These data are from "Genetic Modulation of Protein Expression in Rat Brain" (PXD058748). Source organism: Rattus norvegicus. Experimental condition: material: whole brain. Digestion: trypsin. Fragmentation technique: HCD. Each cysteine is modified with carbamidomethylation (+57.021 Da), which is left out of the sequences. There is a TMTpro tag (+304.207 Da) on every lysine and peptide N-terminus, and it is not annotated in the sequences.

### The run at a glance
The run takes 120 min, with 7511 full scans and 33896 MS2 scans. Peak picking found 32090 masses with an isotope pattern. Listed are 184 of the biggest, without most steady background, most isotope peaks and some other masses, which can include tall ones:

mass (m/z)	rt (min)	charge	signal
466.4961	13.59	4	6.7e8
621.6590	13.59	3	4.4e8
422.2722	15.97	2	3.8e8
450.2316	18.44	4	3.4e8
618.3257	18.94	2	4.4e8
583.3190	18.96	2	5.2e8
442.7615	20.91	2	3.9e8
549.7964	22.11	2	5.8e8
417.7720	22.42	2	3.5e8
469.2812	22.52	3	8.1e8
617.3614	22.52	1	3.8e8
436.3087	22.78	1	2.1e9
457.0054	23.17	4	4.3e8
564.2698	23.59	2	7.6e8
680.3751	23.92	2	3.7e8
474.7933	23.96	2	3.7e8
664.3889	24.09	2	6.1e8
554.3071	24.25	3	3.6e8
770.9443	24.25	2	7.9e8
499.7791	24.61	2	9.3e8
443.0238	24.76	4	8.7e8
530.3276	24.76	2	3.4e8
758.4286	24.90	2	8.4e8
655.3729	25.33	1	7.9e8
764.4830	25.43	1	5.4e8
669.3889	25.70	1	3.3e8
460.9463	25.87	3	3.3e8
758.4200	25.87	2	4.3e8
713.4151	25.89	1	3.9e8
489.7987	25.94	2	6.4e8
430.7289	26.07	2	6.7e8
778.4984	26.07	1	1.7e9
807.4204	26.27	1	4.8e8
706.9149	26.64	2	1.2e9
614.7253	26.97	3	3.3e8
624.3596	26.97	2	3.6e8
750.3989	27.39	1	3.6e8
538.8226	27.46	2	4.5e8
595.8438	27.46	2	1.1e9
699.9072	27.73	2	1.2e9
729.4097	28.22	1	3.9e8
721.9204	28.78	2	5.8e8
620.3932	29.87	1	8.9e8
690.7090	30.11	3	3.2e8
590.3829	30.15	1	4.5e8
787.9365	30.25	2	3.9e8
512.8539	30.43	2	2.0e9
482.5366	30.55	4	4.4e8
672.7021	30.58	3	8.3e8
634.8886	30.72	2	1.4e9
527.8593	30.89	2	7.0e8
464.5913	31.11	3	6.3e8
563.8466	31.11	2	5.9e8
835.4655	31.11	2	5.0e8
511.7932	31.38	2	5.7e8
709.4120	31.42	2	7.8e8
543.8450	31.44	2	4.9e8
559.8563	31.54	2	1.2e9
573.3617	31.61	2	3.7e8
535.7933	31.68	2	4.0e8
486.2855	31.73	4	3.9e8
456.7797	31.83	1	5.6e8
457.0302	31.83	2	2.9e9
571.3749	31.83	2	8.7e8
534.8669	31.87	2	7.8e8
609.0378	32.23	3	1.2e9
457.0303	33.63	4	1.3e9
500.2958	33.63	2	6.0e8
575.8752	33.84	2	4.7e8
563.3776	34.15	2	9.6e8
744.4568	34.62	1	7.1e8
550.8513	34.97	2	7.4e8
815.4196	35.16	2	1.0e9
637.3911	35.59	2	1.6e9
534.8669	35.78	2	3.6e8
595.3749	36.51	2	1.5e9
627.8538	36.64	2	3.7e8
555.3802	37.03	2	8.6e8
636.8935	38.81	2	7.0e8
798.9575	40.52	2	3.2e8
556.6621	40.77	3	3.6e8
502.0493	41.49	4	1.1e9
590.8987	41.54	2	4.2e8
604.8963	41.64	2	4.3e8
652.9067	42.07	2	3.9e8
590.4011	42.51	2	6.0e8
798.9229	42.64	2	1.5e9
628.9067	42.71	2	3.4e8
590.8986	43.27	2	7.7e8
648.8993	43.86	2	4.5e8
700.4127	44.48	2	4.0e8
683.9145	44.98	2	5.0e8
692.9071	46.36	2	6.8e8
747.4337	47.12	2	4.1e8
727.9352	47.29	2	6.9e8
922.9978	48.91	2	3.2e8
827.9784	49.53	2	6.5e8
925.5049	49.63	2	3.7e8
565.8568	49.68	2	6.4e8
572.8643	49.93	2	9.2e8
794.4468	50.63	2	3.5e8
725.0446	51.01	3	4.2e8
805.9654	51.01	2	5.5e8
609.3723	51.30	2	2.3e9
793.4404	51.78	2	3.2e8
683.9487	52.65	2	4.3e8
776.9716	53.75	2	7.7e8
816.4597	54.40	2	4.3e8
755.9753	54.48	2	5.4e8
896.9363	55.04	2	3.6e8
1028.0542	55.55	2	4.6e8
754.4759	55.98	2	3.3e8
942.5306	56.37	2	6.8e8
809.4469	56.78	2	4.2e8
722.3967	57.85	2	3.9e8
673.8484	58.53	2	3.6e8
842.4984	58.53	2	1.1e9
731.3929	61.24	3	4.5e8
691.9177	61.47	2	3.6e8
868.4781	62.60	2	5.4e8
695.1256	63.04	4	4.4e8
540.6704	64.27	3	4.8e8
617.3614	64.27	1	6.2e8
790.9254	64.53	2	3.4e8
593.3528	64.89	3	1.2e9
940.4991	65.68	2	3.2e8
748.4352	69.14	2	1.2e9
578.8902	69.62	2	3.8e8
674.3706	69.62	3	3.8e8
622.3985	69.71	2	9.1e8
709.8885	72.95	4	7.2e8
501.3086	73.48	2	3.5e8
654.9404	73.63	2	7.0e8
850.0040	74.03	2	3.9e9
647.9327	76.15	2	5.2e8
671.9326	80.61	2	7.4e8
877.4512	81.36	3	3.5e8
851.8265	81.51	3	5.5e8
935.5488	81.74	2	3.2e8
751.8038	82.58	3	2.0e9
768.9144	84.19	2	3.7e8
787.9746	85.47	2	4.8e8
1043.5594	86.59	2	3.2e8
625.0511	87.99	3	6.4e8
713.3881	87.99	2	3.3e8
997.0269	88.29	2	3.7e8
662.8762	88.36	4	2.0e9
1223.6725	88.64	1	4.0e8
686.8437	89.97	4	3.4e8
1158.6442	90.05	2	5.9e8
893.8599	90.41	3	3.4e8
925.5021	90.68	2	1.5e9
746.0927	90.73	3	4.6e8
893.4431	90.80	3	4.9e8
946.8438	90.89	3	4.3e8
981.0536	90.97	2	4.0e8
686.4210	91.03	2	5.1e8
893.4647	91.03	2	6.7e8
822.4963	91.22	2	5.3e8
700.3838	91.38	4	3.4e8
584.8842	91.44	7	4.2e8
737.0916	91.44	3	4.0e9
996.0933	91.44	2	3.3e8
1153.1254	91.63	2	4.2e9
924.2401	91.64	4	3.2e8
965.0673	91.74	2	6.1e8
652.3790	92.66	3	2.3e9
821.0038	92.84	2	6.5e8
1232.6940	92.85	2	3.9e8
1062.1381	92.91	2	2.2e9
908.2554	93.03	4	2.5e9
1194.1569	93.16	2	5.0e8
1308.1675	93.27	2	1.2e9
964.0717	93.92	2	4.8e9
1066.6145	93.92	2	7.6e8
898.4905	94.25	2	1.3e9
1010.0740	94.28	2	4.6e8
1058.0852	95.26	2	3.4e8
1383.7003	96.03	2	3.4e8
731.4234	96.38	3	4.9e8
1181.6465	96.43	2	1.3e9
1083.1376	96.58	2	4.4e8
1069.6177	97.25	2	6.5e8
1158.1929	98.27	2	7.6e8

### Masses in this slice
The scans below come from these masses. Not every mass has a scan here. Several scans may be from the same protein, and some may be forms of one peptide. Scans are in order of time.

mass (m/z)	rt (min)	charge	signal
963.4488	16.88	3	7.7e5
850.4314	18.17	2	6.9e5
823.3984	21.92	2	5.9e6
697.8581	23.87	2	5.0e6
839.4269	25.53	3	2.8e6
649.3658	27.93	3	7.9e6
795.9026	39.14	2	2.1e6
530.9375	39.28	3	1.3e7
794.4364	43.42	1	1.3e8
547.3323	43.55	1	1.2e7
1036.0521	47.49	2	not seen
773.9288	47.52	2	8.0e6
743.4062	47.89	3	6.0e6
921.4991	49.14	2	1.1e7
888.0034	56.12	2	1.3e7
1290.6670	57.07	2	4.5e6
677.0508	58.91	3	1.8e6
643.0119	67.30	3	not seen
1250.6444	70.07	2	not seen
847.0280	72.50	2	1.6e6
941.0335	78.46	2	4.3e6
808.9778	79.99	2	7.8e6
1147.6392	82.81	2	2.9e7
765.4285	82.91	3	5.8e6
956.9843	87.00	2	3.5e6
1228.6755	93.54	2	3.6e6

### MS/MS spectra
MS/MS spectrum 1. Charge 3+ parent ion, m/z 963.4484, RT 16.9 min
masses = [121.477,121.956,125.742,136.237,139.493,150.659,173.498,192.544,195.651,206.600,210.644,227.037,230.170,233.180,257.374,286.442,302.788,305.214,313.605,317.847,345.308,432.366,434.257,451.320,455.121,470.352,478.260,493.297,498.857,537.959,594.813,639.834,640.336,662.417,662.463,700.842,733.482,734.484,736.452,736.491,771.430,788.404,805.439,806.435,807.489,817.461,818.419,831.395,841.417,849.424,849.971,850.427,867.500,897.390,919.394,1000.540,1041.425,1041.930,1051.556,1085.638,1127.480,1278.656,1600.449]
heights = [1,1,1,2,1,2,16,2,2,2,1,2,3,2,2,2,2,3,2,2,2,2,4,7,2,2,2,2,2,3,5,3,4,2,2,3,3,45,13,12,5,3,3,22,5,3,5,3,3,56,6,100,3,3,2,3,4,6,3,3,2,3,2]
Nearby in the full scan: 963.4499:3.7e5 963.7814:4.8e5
Rank 1: EECSSTESTQQEHEDAPSTK
Reliability: 0.90
Alternative assignments: nothing close
From: Pleckstrin homology-like domain family B member 1 (Phldb1, Q63312)
What each peak is: y1 (451.32), y4 (736.45), y5 (807.49), y7 (1051.56), y8^2 (594.81), b1 (434.26), b5 (897.39), b7 (1127.48), b13^2 (919.39), b15^2 (1041.43), intact tag (305.21), b15^2 M+1 (1041.93)

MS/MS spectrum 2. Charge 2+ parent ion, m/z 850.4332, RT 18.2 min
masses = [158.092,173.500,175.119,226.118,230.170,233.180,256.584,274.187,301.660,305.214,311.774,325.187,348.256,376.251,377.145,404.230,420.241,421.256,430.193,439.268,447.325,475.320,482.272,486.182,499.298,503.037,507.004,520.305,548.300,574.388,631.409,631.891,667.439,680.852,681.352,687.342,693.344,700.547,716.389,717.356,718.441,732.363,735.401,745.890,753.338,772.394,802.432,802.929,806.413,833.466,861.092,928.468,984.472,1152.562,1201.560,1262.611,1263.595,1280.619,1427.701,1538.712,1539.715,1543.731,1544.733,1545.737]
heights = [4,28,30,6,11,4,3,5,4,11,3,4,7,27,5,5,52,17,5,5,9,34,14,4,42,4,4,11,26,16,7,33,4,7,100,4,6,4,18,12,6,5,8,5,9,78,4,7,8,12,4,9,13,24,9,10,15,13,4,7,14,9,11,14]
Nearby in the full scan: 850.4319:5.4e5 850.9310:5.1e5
Rank 1: DQPAPDGSEPQVR
Reliability: 0.99
Alternative assignments: nothing close
From: Diphthine methyltransferase (Dph7, D4A1S8)
What each peak is: y1 (175.12), y2 (274.19), y4 (499.30), y7 (772.39), y9 (984.47), y11 (1152.56), y12 (1280.62), b1 (420.24), b2 (548.30), b4 (716.39), b6 (928.47), b9 (1201.56), y1-17 (158.09), y4-17 (482.27), y12-18 (1262.61), y12-17 (1263.60), a2 (520.31), QP internal (226.12), PQV internal (325.19), PDGSE internal (486.18), intact tag (305.21)

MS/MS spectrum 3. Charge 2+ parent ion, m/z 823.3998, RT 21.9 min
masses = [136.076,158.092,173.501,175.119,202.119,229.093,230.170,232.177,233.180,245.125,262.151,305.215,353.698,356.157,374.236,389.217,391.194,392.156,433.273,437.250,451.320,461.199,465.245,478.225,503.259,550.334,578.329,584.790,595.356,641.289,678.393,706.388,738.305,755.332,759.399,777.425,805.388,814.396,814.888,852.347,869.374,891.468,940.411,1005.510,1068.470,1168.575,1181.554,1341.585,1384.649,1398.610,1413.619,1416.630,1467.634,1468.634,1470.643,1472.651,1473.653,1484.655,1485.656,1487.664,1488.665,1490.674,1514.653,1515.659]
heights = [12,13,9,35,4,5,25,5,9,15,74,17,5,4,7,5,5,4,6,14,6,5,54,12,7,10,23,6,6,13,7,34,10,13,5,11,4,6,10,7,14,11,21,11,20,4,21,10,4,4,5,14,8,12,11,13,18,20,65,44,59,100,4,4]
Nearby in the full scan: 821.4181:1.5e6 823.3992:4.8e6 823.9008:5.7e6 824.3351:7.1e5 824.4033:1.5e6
Rank 1: CLQANNYSESR
Reliability: 0.99
Alternative assignments: nothing close
From: Cx9C motif-containing protein 4 (Cmc4, A6KNC3)
What each peak is: y1 (175.12), y2 (262.15), y3 (391.19), y4 (478.23), y5 (641.29), y6 (755.33), y7 (869.37), y8 (940.41), y9 (1068.47), y10 (1181.55), b1 (465.25), b2 (578.33), b3 (706.39), b4 (777.43), b5 (891.47), b6 (1005.51), b7 (1168.58), b9 (1384.65), y1-17 (158.09), y2-17 (245.13), y4-17 (461.20), y6-17 (738.31), y7-17 (852.35), a1 (437.25), a2 (550.33), a3 (678.39), p-18^2 (814.40), p-17^2 (814.89), NN internal (229.09), NNY internal (392.16), imm(Y) (136.08), intact tag (305.22)

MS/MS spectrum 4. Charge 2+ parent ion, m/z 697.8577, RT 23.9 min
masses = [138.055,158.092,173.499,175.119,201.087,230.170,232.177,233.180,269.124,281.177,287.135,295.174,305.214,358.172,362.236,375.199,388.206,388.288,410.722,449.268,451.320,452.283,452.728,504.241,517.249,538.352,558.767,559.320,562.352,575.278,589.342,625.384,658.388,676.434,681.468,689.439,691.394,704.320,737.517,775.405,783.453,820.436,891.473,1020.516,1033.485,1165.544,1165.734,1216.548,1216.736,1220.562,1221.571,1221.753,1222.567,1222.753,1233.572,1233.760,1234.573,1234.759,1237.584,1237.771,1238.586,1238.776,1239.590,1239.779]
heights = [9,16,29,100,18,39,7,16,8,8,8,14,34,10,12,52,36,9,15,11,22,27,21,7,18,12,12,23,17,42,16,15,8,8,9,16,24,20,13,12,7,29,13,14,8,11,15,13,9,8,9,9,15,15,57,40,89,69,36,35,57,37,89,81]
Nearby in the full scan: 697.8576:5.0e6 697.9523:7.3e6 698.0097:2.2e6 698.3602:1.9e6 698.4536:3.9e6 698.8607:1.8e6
Rank 1: GSLEEAEAER
Reliability: 0.99
Alternative assignments: nothing close
From: Anillin, actin binding protein (Anln, A0A8I6AE50)
What each peak is: y1 (175.12), y3 (375.20), y4 (504.24), y5 (575.28), y6 (704.32), y9 (1033.49), b1 (362.24), b2 (449.27), b3 (562.35), b4 (691.39), b5 (820.44), b6 (891.47), b7 (1020.52), y1-17 (158.09), y2-17 (287.14), y3-17 (358.17), intact tag (305.21)

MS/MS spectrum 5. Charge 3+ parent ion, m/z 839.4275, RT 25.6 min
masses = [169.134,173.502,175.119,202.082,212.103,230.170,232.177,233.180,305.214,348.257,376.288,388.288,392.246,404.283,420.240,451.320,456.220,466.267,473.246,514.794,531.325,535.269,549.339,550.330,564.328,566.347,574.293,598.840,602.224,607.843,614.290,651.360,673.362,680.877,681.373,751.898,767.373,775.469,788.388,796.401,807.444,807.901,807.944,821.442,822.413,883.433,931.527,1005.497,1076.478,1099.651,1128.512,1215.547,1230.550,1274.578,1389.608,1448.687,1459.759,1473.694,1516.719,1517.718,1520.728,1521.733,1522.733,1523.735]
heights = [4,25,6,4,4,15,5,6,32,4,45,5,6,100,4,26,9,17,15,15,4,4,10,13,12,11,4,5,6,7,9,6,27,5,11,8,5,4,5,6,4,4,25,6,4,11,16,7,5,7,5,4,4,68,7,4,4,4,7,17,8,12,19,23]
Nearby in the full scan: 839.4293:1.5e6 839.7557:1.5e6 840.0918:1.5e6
Rank 1: RSPATNPVSSSGGMSDDDK
Reliability: 0.90
Alternative assignments: nothing close
From: Conserved oligomeric Golgi complex subunit 2 (Cog2, A6KJ08)
What each peak is: y1 (451.32), y2 (566.35), y3 (681.37), y4 (796.40), y5 (883.43), y8 (1128.51), y9 (1215.55), y11 (1389.61), b6 (931.53), b6^2 (466.27), b7^2 (514.79), b8^2 (564.33), b9^2 (607.84), b10^2 (651.36), b13^2 (751.90), b2-17 (531.33), b9-18^2 (598.84), SGG internal (202.08), intact tag (305.21)

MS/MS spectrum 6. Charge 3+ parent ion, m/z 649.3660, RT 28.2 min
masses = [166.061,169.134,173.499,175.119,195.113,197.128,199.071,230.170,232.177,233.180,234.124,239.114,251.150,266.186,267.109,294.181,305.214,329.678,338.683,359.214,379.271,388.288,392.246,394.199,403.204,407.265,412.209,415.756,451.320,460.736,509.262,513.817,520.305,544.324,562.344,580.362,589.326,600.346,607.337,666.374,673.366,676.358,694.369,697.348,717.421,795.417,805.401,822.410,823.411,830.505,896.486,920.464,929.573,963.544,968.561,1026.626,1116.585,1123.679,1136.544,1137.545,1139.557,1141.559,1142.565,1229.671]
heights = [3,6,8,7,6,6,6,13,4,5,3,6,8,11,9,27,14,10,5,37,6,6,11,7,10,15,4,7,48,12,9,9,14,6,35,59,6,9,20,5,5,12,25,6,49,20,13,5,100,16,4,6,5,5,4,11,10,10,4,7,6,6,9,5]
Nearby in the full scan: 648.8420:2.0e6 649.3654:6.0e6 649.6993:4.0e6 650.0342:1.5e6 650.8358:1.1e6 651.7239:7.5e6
Rank 1: SQSSEPPVIHEK
Reliability: 0.99
Alternative assignments: nothing close
From: Calpastatin (Cast, P27321)
What each peak is: y1 (451.32), y2 (580.36), y3 (717.42), y3^2 (359.21), y4 (830.51), y4^2 (415.76), y5 (929.57), y6 (1026.63), y6^2 (513.82), y7 (1123.68), y7^2 (562.34), b1 (392.25), b2 (520.31), b3 (607.34), b4 (694.37), b5 (823.41), b6 (920.46), b8 (1116.59), b9 (1229.67), b3-18 (589.33), b4-18 (676.36), b5-18 (805.40), a4 (666.37), a5 (795.42), PV-28 internal (169.13), PP internal (195.11), PV internal (197.13), HE-28 internal (239.11), IH internal (251.15), HE internal (267.11), PPV internal (294.18), PPVI internal (407.27), PPVIH internal (544.32), PPVIHE internal (673.37), intact tag (305.21)

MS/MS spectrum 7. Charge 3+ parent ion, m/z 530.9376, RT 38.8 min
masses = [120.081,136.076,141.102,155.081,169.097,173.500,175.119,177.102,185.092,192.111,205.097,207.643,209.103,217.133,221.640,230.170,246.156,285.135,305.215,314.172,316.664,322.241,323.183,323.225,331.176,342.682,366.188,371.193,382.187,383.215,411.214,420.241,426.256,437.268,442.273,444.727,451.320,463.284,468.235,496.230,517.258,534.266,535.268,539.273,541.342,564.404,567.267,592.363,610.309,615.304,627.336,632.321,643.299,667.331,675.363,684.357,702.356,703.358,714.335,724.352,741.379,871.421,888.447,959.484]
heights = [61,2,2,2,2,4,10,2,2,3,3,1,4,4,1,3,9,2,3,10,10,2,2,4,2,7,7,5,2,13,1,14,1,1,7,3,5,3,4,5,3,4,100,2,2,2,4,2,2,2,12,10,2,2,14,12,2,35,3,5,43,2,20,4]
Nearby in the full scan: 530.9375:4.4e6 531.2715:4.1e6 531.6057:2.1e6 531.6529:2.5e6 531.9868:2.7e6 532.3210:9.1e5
Rank 1: DDPAFGGPFHAR
Reliability: 0.99
Alternative assignments: nothing close
From: Mitochondrial outer membrane protein SLC25A46 (Slc25a46, Q5EB62)
What each peak is: y1 (175.12), y2 (246.16), y3 (383.22), y3^2 (192.11), y5 (627.34), y5^2 (314.17), y6 (684.36), y6^2 (342.68), y7 (741.38), y7^2 (371.19), y8 (888.45), y8^2 (444.73), y9 (959.48), b1 (420.24), b2 (535.27), b3 (632.32), b4 (703.36), y3-17 (366.19), y5-17 (610.31), y6-17 (667.33), y7-17 (724.35), y8-17 (871.42), b2-18 (517.26), a4 (675.36), PA-28 internal (141.10), GP internal (155.08), PA internal (169.10), FG-28 internal (177.10), FG internal (205.10), HA internal (209.10), FH internal (285.14), PFH internal (382.19), imm(F) (120.08), intact tag (305.22)

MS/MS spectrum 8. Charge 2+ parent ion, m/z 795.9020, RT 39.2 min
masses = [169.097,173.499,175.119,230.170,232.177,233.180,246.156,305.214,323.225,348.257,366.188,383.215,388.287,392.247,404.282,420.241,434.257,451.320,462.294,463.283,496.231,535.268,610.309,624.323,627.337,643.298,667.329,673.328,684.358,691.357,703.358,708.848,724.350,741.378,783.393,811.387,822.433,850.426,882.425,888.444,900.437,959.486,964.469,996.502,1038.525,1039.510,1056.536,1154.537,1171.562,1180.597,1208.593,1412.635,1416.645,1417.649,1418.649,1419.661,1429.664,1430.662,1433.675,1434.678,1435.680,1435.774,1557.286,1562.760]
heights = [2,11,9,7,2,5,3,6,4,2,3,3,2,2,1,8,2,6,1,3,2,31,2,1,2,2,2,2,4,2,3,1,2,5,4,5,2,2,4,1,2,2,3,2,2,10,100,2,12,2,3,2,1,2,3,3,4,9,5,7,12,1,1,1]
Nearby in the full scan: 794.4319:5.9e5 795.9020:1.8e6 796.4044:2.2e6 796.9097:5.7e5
Same neutral mass as scan 7, at another charge and at about the same time. Shared peaks include scan 7's y1, y2, y3, y5, y6, y7, y8 and y9.
Rank 1: DDPAFGGPFHAR
Reliability: 0.99
Alternative assignments: nothing close
From: Mitochondrial outer membrane protein SLC25A46 (Slc25a46, Q5EB62)
What each peak is: y1 (175.12), y2 (246.16), y3 (383.22), y5 (627.34), y6 (684.36), y7 (741.38), y8 (888.44), y9 (959.49), y10 (1056.54), y11 (1171.56), b1 (420.24), b2 (535.27), b4 (703.36), b5 (850.43), b7 (964.47), b9 (1208.59), b10^2 (673.33), b11^2 (708.85), y3-17 (366.19), y5-17 (610.31), y6-17 (667.33), y7-17 (724.35), y10-17 (1039.51), y11-17 (1154.54), a1 (392.25), a5 (822.43), a9 (1180.60), PA internal (169.10), intact tag (305.21)

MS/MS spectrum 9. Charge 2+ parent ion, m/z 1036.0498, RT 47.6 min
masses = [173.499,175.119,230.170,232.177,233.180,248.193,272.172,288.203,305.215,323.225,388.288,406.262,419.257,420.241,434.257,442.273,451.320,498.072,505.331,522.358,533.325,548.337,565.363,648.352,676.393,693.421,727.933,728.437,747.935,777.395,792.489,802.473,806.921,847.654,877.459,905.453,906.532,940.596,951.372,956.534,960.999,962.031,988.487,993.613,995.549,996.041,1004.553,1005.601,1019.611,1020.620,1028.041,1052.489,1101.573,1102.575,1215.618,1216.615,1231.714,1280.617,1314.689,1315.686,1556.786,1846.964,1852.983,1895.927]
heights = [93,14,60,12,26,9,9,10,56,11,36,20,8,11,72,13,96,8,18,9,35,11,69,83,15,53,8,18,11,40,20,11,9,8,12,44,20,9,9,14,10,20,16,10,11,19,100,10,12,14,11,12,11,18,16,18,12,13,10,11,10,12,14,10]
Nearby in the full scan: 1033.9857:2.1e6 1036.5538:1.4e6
Rank 1: EVDEQM(+15.99)LNVQNK
Reliability: 0.99
Alternative assignments: nothing close
From: Tubulin beta-2A chain (Tubb2a, P85108) (or a close relative)
What each peak is: y1 (451.32), y2 (565.36), y3 (693.42), y4 (792.49), y5 (906.53), y6 (1019.61), b1 (434.26), b2 (533.33), b3 (648.35), b4 (777.40), b5 (905.45), b6 (1052.49), y2-17 (548.34), y3-17 (676.39), b6-64 (988.49), b7-64 (1101.57), b8-64 (1215.62), b9-64 (1314.69), b11-64 (1556.79), a1 (406.26), a2 (505.33), a5 (877.46), intact tag (305.22), y6 M+1 (1020.62), b8-64 M+1 (1216.62), b9-64 M+1 (1315.69)

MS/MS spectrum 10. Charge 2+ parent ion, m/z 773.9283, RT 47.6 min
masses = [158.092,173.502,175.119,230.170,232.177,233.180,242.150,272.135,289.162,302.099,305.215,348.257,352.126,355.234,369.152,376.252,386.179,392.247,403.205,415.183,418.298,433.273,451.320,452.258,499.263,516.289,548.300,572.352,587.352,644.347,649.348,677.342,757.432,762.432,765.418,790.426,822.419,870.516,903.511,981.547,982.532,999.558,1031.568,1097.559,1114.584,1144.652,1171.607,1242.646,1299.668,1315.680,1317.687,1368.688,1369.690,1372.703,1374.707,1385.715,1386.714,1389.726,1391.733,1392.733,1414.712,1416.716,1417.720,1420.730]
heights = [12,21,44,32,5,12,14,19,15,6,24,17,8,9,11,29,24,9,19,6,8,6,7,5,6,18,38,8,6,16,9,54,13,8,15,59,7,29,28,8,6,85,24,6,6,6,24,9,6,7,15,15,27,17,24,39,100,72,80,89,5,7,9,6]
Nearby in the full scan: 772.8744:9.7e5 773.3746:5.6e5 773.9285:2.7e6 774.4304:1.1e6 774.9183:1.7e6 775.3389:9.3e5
Rank 1: AGDEILQINNR
Reliability: 0.99
Alternative assignments: nothing close
From: TIAM Rac1 associated GEF 1 (Tiam1, A0ABK0LCY7)
What each peak is: y1 (175.12), y2 (289.16), y3 (403.21), y4 (516.29), y5 (644.35), y6 (757.43), y7 (870.52), y8 (999.56), y9 (1114.58), y10 (1171.61), b1 (376.25), b2 (433.27), b3 (548.30), b4 (677.34), b5 (790.43), b6 (903.51), b7 (1031.57), b8 (1144.65), y1-17 (158.09), y2-17 (272.14), y3-17 (386.18), y4-17 (499.26), y8-18 (981.55), y8-17 (982.53), y9-17 (1097.56), a1 (348.26), a4 (649.35), a5 (762.43), p-17^2 (765.42), LQ internal (242.15), GDE internal (302.10), ILQ internal (355.23), GDEI internal (415.18), intact tag (305.22)

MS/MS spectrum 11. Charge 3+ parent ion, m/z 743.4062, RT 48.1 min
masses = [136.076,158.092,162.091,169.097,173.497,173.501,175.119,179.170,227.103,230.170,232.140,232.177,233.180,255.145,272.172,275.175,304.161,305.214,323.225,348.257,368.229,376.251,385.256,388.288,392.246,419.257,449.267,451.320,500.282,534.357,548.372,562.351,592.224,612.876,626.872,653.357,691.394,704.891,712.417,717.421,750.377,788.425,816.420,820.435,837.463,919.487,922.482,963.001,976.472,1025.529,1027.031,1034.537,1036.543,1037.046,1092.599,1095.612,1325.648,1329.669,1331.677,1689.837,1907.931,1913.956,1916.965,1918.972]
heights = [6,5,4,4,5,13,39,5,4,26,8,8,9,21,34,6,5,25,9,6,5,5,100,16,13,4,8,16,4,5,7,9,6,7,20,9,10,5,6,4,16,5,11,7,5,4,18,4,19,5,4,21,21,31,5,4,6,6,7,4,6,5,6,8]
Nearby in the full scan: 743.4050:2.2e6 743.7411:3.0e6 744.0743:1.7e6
Rank 1: SGLEEKPESYDIPR
Reliability: 0.99
Alternative assignments: nothing close
From: COX15 homolog, cytochrome c oxidase assembly protein (Yeast), isoform CRA_a (Cox15, A6JHD6)
What each peak is: y1 (175.12), y2 (272.17), y3 (385.26), y4 (500.28), y6 (750.38), y8 (976.47), y9^2 (704.89), b1 (392.25), b2 (449.27), b3 (562.35), b4 (691.39), b5 (820.44), b6^2 (626.87), b11^2 (922.48), y1-17 (158.09), y2-17 (255.15), y3-17 (368.23), a3 (534.36), PE internal (227.10), PESYD internal (592.22), imm(Y) (136.08), intact tag (305.21)

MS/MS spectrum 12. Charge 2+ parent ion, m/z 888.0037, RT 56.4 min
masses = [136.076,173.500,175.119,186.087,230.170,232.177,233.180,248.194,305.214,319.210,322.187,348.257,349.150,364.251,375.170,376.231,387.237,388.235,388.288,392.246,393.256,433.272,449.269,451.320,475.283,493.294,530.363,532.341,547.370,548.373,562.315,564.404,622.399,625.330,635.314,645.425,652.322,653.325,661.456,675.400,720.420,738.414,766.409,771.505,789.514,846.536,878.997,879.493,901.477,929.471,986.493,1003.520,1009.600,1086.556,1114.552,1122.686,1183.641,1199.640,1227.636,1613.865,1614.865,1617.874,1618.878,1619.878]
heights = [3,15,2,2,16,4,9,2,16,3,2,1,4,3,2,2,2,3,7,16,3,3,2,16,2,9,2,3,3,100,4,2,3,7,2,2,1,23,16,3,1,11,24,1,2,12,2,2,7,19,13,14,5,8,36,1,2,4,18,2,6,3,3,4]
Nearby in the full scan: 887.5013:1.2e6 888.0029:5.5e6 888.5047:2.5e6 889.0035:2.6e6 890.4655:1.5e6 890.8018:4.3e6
Rank 1: STCLYGQLPK
Reliability: 0.99
Alternative assignments: nothing close
From: Glutathione S-transferase P (Gstp1, P04906)
What each peak is: y1 (451.32), y2 (548.37), y3 (661.46), y4 (789.51), y5 (846.54), y6 (1009.60), y7 (1122.69), b1 (392.25), b2 (493.29), b3 (653.33), b4 (766.41), b5 (929.47), b6 (986.49), b7 (1114.55), b8 (1227.64), y2-18 (530.36), y4-18 (771.51), b2-18 (475.28), b3-18 (635.31), a1 (364.25), a3 (625.33), a4 (738.41), a5 (901.48), a7 (1086.56), a8 (1199.64), p-18^2 (879.00), p-17^2 (879.49), GQ internal (186.09), YGQ internal (349.15), TCL internal (375.17), imm(Y) (136.08), intact tag (305.21)

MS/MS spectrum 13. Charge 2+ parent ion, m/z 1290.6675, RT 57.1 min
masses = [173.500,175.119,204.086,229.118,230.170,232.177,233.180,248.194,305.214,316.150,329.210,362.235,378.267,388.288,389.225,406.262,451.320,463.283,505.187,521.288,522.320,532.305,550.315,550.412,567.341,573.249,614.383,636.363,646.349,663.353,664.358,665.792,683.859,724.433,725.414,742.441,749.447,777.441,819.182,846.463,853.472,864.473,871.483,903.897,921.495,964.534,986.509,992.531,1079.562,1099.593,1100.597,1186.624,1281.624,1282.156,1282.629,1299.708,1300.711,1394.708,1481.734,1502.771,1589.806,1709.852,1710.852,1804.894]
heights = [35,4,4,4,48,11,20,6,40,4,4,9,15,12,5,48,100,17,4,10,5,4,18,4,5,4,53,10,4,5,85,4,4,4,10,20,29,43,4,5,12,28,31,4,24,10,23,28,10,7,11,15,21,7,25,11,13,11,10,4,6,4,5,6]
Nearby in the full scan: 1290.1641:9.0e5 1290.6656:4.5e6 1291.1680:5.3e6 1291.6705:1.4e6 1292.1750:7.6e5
Rank 1: TGSNISGASSDISLDEQYK
Reliability: 0.99
Alternative assignments: nothing close
From: Oxysterol-binding protein (Osbp, D4A9D8)
What each peak is: y1 (451.32), y2 (614.38), y3 (742.44), y4 (871.48), y5 (986.51), y6 (1099.59), y7 (1186.62), y8 (1299.71), b1 (406.26), b2 (463.28), b3 (550.32), b4 (664.36), b5 (777.44), b6 (864.47), b7 (921.50), b8 (992.53), b9 (1079.56), b11 (1281.62), b12 (1394.71), b13 (1481.73), b15 (1709.85), y3-18 (724.43), y3-17 (725.41), y4-18 (853.47), b3-18 (532.31), b4-18 (646.35), b6-18 (846.46), a1 (378.27), a3 (522.32), a4 (636.36), a5 (749.45), a8 (964.53), p-17^2 (1282.16), DI internal (229.12), SDI internal (316.15), intact tag (305.21), b11 M+1 (1282.63), y8 M+1 (1300.71), b15 M+1 (1710.85)

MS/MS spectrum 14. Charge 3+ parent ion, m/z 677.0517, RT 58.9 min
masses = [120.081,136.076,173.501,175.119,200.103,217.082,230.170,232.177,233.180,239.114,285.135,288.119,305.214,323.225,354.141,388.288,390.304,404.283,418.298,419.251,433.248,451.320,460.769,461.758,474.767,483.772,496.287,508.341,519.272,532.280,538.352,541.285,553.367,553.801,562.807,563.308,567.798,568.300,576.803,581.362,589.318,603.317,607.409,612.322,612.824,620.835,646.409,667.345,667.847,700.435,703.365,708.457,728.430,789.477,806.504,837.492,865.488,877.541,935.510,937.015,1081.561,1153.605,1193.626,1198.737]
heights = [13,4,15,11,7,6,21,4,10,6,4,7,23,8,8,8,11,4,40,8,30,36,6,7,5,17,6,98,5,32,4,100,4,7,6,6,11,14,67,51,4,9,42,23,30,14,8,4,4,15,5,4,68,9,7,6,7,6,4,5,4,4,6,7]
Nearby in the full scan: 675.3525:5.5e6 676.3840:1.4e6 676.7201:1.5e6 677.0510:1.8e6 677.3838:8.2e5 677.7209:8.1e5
Rank 1: LYFHTDAAQAVGK
Reliability: 0.99
Alternative assignments: nothing close
From: Cysteine desulfurase (Nfs1, Q99P39)
What each peak is: y1 (451.32), y2 (508.34), y3 (607.41), y5 (806.50), y6 (877.54), b1 (418.30), b2 (581.36), b3 (728.43), b4 (865.49), b4^2 (433.25), b5^2 (483.77), b6 (1081.56), b6^2 (541.29), b7^2 (576.80), b8^2 (612.32), y5-17 (789.48), b5-18^2 (474.77), b6-18^2 (532.28), b7-18^2 (567.80), b8-18^2 (603.32), b9-18^2 (667.35), a1 (390.30), a2 (553.37), a3 (700.44), a4 (837.49), AQ internal (200.10), TD internal (217.08), HT internal (239.11), FH internal (285.14), TDA internal (288.12), HTD internal (354.14), imm(F) (120.08), imm(Y) (136.08), intact tag (305.21), b7-18^2 M+1 (568.30), b8^2 M+1 (612.82), b9-18^2 M+1 (667.85)

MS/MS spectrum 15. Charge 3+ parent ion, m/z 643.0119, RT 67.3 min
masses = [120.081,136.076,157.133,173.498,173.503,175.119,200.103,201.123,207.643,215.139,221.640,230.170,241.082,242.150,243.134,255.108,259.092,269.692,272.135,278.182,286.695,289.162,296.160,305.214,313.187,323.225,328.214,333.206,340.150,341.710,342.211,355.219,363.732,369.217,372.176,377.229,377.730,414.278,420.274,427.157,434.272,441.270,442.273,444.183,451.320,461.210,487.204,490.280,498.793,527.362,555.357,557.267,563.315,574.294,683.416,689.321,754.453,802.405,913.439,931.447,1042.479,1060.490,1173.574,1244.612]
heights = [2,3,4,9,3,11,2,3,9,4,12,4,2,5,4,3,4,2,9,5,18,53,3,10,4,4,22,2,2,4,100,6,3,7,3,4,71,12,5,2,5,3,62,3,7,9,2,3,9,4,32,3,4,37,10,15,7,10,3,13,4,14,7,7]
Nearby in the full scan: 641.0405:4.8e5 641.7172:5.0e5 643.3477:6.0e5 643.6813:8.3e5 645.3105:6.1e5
Rank 1: HLQALEELDLGDNR
Reliability: 0.99
Alternative assignments: nothing close
From: Reticulon-4 receptor-like 2 (Rtn4rl2, Q80WD1)
What each peak is: y1 (175.12), y2 (289.16), y4 (461.21), y5 (574.29), y6 (689.32), y7 (802.41), y8 (931.45), y9 (1060.49), y10 (1173.57), y11 (1244.61), b1 (442.27), b1^2 (221.64), b2 (555.36), b2^2 (278.18), b3 (683.42), b3^2 (342.21), b4 (754.45), b4^2 (377.73), b5^2 (434.27), b6^2 (498.79), b7^2 (563.32), y2-17 (272.14), y4-17 (444.18), y5-17 (557.27), y8-18 (913.44), y9-18 (1042.48), b3-18^2 (333.21), b4-17^2 (369.22), b6-17^2 (490.28), a1 (414.28), a2 (527.36), QA internal (200.10), LE-28 internal (215.14), EE-18 internal (241.08), LQ internal (242.15), LE internal (243.13), EE internal (259.09), LQA internal (313.19), LEE internal (372.18), EELD internal (487.20), intact tag (305.21)

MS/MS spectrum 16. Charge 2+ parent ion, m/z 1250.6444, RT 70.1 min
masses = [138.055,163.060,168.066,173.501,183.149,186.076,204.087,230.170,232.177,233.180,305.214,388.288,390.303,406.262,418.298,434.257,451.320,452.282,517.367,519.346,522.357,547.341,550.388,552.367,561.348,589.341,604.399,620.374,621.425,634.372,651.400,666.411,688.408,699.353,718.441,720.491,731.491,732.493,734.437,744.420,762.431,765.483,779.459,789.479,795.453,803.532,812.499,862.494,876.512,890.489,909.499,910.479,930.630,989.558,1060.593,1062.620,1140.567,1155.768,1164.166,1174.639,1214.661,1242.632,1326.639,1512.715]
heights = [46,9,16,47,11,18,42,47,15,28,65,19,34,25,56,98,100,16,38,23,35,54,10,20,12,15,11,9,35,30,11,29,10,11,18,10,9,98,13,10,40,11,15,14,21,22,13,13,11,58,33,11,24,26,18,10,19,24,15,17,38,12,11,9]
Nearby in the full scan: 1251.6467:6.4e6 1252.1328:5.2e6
Rank 1: EISQQVANWTEDENTK
Reliability: 0.99
Alternative assignments: nothing close
From: Polyamine oxidase (Paox, A0A8I6AEP5)
What each peak is: y1 (451.32), y2 (552.37), y3 (666.41), y4 (795.45), y5 (910.48), y7 (1140.57), y8 (1326.64), b1 (434.26), b2 (547.34), b3 (634.37), b4 (762.43), b5 (890.49), b6 (989.56), b7 (1060.59), b8 (1174.64), b4-18 (744.42), a1 (406.26), a2 (519.35), a4 (734.44), a5 (862.49), intact tag (305.21)

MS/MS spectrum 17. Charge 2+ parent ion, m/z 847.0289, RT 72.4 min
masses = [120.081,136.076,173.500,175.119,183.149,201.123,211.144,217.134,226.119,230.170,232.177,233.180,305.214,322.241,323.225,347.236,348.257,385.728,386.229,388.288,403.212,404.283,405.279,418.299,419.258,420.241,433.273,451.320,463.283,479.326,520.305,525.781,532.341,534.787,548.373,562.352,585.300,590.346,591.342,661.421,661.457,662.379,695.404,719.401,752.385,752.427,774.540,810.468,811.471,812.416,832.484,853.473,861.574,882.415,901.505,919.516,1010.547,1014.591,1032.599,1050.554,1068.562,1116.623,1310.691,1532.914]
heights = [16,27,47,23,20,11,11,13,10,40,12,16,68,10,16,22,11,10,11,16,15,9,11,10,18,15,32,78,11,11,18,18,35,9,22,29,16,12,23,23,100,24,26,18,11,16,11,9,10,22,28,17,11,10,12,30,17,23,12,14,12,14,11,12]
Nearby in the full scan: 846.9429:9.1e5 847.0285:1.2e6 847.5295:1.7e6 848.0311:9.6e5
Rank 1: QSAAGLSLPLK
Reliability: 0.99
Alternative assignments: nothing close
From: Reticulophagy regulator 1 (Retreg1, Q5FVM3)
What each peak is: y1 (451.32), y3 (661.46), y4 (774.54), y5 (861.57), b1 (433.27), b2 (520.31), b3 (591.34), b4 (662.38), b5 (719.40), b6 (832.48), b7 (919.52), b8 (1032.60), b7-18 (901.51), b8-18 (1014.59), a1 (405.28), intact tag (305.21)

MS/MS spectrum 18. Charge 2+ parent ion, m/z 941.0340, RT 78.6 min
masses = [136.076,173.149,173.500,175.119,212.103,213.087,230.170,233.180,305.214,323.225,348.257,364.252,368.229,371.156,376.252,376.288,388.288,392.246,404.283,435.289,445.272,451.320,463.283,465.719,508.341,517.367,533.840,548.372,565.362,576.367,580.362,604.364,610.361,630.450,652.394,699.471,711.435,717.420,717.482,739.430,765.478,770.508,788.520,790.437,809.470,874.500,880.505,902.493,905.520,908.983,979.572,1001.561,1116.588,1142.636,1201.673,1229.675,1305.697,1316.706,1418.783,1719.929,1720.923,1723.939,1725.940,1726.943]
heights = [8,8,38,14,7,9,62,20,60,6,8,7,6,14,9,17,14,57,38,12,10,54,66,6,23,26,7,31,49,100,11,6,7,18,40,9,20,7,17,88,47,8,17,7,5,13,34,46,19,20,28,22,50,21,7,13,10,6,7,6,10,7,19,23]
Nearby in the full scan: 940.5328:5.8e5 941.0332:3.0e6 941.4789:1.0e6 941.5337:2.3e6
Rank 1: SALYYVDLSGGK
Reliability: 0.99
Alternative assignments: nothing close
From: Acylamino-acid-releasing enzyme (Apeh, P13676)
What each peak is: y1 (451.32), y2 (508.34), y3 (565.36), y4 (652.39), y5 (765.48), y6 (880.51), y7 (979.57), y8 (1142.64), y9 (1305.70), y10 (1418.78), b1 (392.25), b2 (463.28), b3 (576.37), b4 (739.43), b5 (902.49), b6 (1001.56), b7 (1116.59), b8 (1229.68), b9 (1316.71), b2-18 (445.27), a1 (364.25), a2 (435.29), a3 (548.37), a4 (711.44), a5 (874.50), a8 (1201.67), imm(Y) (136.08), intact tag (305.21)

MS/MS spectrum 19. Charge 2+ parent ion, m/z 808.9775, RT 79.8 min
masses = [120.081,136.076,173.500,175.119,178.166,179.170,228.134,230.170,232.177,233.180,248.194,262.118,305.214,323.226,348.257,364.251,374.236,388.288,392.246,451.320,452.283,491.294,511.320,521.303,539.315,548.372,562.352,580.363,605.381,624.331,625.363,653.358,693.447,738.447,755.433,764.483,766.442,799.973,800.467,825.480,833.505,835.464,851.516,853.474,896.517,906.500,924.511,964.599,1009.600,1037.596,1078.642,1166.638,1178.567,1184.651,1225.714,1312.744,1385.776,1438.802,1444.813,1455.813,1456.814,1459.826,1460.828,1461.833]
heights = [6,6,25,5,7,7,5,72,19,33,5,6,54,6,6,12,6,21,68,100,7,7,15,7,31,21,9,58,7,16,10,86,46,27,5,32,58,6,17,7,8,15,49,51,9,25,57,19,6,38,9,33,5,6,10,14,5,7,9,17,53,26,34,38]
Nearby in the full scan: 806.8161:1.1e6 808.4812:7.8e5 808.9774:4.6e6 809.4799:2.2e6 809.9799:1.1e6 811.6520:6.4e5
Rank 1: SFNLSALEK
Reliability: 0.99
Alternative assignments: nothing close
From: Acylamino-acid-releasing enzyme (Apeh, P13676)
What each peak is: y1 (451.32), y2 (580.36), y3 (693.45), y4 (764.48), y5 (851.52), y6 (964.60), y7 (1078.64), y8 (1225.71), b1 (392.25), b2 (539.32), b3 (653.36), b4 (766.44), b5 (853.47), b6 (924.51), b7 (1037.60), b8 (1166.64), y2-18 (562.35), y4-17^2 (374.24), y5-18 (833.51), b2-18 (521.30), b5-18 (835.46), b6-18 (906.50), a1 (364.25), a2 (511.32), a3 (625.36), a4 (738.45), a5 (825.48), a6 (896.52), a7 (1009.60), p-18^2 (799.97), p-17^2 (800.47), NL internal (228.13), FN internal (262.12), imm(F) (120.08), intact tag (305.21)

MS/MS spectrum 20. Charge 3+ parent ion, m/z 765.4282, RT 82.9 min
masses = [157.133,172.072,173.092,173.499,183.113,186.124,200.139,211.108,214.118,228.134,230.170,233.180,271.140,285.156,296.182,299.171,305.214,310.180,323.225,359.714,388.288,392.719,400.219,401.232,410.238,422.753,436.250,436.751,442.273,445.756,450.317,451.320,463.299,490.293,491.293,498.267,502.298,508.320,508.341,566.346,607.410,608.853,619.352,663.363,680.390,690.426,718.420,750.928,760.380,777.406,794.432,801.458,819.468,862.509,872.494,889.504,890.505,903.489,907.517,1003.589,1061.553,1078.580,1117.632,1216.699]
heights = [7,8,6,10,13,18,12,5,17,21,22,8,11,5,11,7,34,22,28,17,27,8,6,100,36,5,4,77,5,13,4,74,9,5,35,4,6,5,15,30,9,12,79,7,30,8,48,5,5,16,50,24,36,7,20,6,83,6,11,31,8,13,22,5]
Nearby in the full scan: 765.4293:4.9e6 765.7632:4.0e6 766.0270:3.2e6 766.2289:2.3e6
Rank 1: WQVTAINVGNINNDK
Reliability: 0.99
Alternative assignments: nothing close
From: Glutamate receptor 2 (Gria2, P19491)
What each peak is: y1 (451.32), y2 (566.35), y3 (680.39), y4 (794.43), y5 (907.52), y7 (1078.58), b1 (491.29), b2 (619.35), b3 (718.42), b4 (819.47), b5 (890.51), b6 (1003.59), b7 (1117.63), b8 (1216.70), y3-17 (663.36), y4-17 (777.41), y5-18 (889.50), y7-17 (1061.55), b4-18 (801.46), b5-18 (872.49), a1 (463.30), a3 (690.43), a5 (862.51), GN internal (172.07), TA internal (173.09), NV-28 internal (186.12), QV-28 internal (200.14), NV internal (214.12), QV internal (228.13), NVG internal (271.14), GNI internal (285.16), AIN internal (299.17), QVTA internal (400.22), intact tag (305.21)

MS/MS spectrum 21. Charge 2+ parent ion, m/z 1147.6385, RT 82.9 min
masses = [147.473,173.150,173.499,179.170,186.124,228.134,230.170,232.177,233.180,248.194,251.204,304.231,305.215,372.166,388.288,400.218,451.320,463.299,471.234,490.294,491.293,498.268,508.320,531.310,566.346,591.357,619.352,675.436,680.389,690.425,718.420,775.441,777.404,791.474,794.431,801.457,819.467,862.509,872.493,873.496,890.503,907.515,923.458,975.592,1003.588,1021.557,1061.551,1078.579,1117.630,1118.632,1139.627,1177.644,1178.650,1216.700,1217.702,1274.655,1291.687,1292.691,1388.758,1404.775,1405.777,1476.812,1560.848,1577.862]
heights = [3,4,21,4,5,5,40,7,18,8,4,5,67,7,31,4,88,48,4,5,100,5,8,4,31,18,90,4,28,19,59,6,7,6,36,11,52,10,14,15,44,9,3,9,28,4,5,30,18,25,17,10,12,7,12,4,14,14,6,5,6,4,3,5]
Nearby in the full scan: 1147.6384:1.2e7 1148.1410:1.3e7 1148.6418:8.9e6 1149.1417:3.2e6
The same neutral mass as scan 20, in a different charge state and at about the same time. Recurring here: scan 20's b7, b8, y1, y2, y3, y4, y5 and y7.
Rank 1: WQVTAINVGNINNDK
Reliability: 0.99
Alternative assignments: nothing close
From: Glutamate receptor 2 (Gria2, P19491)
What each peak is: y1 (451.32), y2 (566.35), y3 (680.39), y4 (794.43), y5 (907.52), y6 (1021.56), y7 (1078.58), y8 (1177.64), y9 (1291.69), y10 (1404.78), b1 (491.29), b2 (619.35), b3 (718.42), b4 (819.47), b5 (890.50), b6 (1003.59), b7 (1117.63), b8 (1216.70), y4-17 (777.40), y7-17 (1061.55), y9-17 (1274.66), b4-18 (801.46), b5-18 (872.49), a1 (463.30), a2 (591.36), a3 (690.43), a4 (791.47), a5 (862.51), a6 (975.59), QV internal (228.13), QVTA internal (400.22), intact tag (305.22), b5-18 M+1 (873.50), b7 M+1 (1118.63), y8 M+1 (1178.65), y9 M+1 (1292.69), y10 M+1 (1405.78)

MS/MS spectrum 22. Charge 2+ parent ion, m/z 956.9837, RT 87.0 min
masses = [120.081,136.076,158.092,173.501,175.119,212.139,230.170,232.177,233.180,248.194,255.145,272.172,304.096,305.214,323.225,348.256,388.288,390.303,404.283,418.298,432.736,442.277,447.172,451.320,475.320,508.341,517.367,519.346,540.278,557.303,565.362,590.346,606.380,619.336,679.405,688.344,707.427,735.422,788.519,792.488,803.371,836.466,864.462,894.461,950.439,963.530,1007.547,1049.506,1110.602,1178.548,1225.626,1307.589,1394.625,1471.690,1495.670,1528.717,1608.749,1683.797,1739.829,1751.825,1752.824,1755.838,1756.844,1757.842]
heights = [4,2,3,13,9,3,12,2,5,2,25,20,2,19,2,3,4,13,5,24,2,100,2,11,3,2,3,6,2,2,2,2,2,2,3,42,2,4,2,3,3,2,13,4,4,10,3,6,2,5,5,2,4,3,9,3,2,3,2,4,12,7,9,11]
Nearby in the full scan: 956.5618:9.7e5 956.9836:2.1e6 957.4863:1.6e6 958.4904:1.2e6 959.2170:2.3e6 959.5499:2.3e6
Rank 1: LTSEEVFDMDGIPR
Reliability: 0.99
Alternative assignments: nothing close
From: Serine/threonine-protein phosphatase 2B catalytic subunit beta isoform (Ppp3cb, P20651)
What each peak is: y1 (175.12), y2 (272.17), y4 (442.28), y5 (557.30), y6 (688.34), y7 (803.37), y8 (950.44), y9 (1049.51), y10 (1178.55), y11 (1307.59), y12 (1394.63), y13 (1495.67), b1 (418.30), b2 (519.35), b3 (606.38), b4 (735.42), b5 (864.46), b6 (963.53), b7 (1110.60), b8 (1225.63), b10 (1471.69), b11 (1528.72), y1-17 (158.09), y2-17 (255.15), y5-17 (540.28), a1 (390.30), a4 (707.43), a5 (836.47), MDG internal (304.10), TSEE internal (447.17), imm(F) (120.08), intact tag (305.21)
Probable co-eluting peptide: QEGFQLLLNNK/2 at m/z 956.56, with y1 (451.32), y2 (565.36), b3 (619.34), y3 (679.41), y4 (792.49), b5 (894.46), b6 (1007.55)

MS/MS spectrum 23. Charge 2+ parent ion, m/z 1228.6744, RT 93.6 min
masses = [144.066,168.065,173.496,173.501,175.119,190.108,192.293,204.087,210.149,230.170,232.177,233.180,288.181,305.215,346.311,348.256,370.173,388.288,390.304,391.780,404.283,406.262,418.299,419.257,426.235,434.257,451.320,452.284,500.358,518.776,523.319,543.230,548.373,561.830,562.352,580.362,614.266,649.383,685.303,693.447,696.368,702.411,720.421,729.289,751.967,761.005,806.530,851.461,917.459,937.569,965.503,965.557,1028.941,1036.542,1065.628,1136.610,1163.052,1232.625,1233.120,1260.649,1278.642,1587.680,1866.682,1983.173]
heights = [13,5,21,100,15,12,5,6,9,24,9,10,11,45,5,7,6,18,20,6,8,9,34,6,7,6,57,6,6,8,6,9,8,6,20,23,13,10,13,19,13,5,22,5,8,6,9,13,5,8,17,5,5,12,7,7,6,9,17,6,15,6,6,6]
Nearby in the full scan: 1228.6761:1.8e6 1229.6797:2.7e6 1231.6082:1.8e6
Rank 1: LGSSAMNAQNIQMLLEK
Reliability: 0.99
Alternative assignments: nothing close
From: E3 ubiquitin-protein ligase (Ubr1, D5MTG9)
What each peak is: y1 (451.32), y2 (580.36), y3 (693.45), y4 (806.53), y5 (937.57), y6 (1065.63), b1 (418.30), b3 (562.35), b4 (649.38), b5 (720.42), b6 (851.46), b7 (965.50), b8 (1036.54), b10 (1278.64), b5-18 (702.41), a1 (390.30), intact tag (305.22)

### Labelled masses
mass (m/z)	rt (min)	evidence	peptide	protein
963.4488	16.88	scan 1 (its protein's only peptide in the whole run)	EECSSTESTQQEHEDAPSTK	Phldb1 (rests on one peptide)
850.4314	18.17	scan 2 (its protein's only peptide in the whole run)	DQPAPDGSEPQVR	Dph7 (rests on one peptide)
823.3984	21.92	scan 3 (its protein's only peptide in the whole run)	CLQANNYSESR	Cmc4 (rests on one peptide)
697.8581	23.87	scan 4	GSLEEAEAER	Anln
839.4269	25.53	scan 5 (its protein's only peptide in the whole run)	RSPATNPVSSSGGMSDDDK	Cog2 (rests on one peptide)
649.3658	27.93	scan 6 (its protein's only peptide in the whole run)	SQSSEPPVIHEK	Cast (rests on one peptide)
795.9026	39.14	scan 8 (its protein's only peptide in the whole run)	DDPAFGGPFHAR	Slc25a46 (rests on one peptide)
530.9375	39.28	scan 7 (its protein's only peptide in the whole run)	DDPAFGGPFHAR	Slc25a46 (rests on one peptide)
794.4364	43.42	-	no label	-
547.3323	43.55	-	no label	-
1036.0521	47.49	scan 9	EVDEQM(+15.99)LNVQNK	Tubb2a (or a close relative)
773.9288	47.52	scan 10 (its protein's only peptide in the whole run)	AGDEILQINNR	Tiam1 (rests on one peptide)
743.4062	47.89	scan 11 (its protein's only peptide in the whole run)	SGLEEKPESYDIPR	Cox15 (rests on one peptide)
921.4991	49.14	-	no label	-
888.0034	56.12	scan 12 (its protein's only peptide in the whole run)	STCLYGQLPK	Gstp1 (rests on one peptide)
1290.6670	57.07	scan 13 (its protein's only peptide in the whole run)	TGSNISGASSDISLDEQYK	Osbp (rests on one peptide)
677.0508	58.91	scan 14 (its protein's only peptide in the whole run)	LYFHTDAAQAVGK	Nfs1 (rests on one peptide)
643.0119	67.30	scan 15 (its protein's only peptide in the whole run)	HLQALEELDLGDNR	Rtn4rl2 (rests on one peptide)
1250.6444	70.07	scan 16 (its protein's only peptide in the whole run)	EISQQVANWTEDENTK	Paox (rests on one peptide)
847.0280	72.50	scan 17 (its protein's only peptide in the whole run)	QSAAGLSLPLK	Retreg1 (rests on one peptide)
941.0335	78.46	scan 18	SALYYVDLSGGK	Apeh
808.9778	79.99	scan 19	SFNLSALEK	Apeh
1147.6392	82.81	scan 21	WQVTAINVGNINNDK	Gria2
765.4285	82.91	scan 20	WQVTAINVGNINNDK	Gria2
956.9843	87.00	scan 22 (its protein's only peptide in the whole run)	LTSEEVFDMDGIPR	Ppp3cb (rests on one peptide)
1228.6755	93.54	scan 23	LGSSAMNAQNIQMLLEK	Ubr1

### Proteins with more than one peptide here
- Scans 18 and 19: 2 peptides of Acylamino-acid-releasing enzyme (Apeh, P13676). These scans cover residues 132-140 and 280-291 of its 732 residues.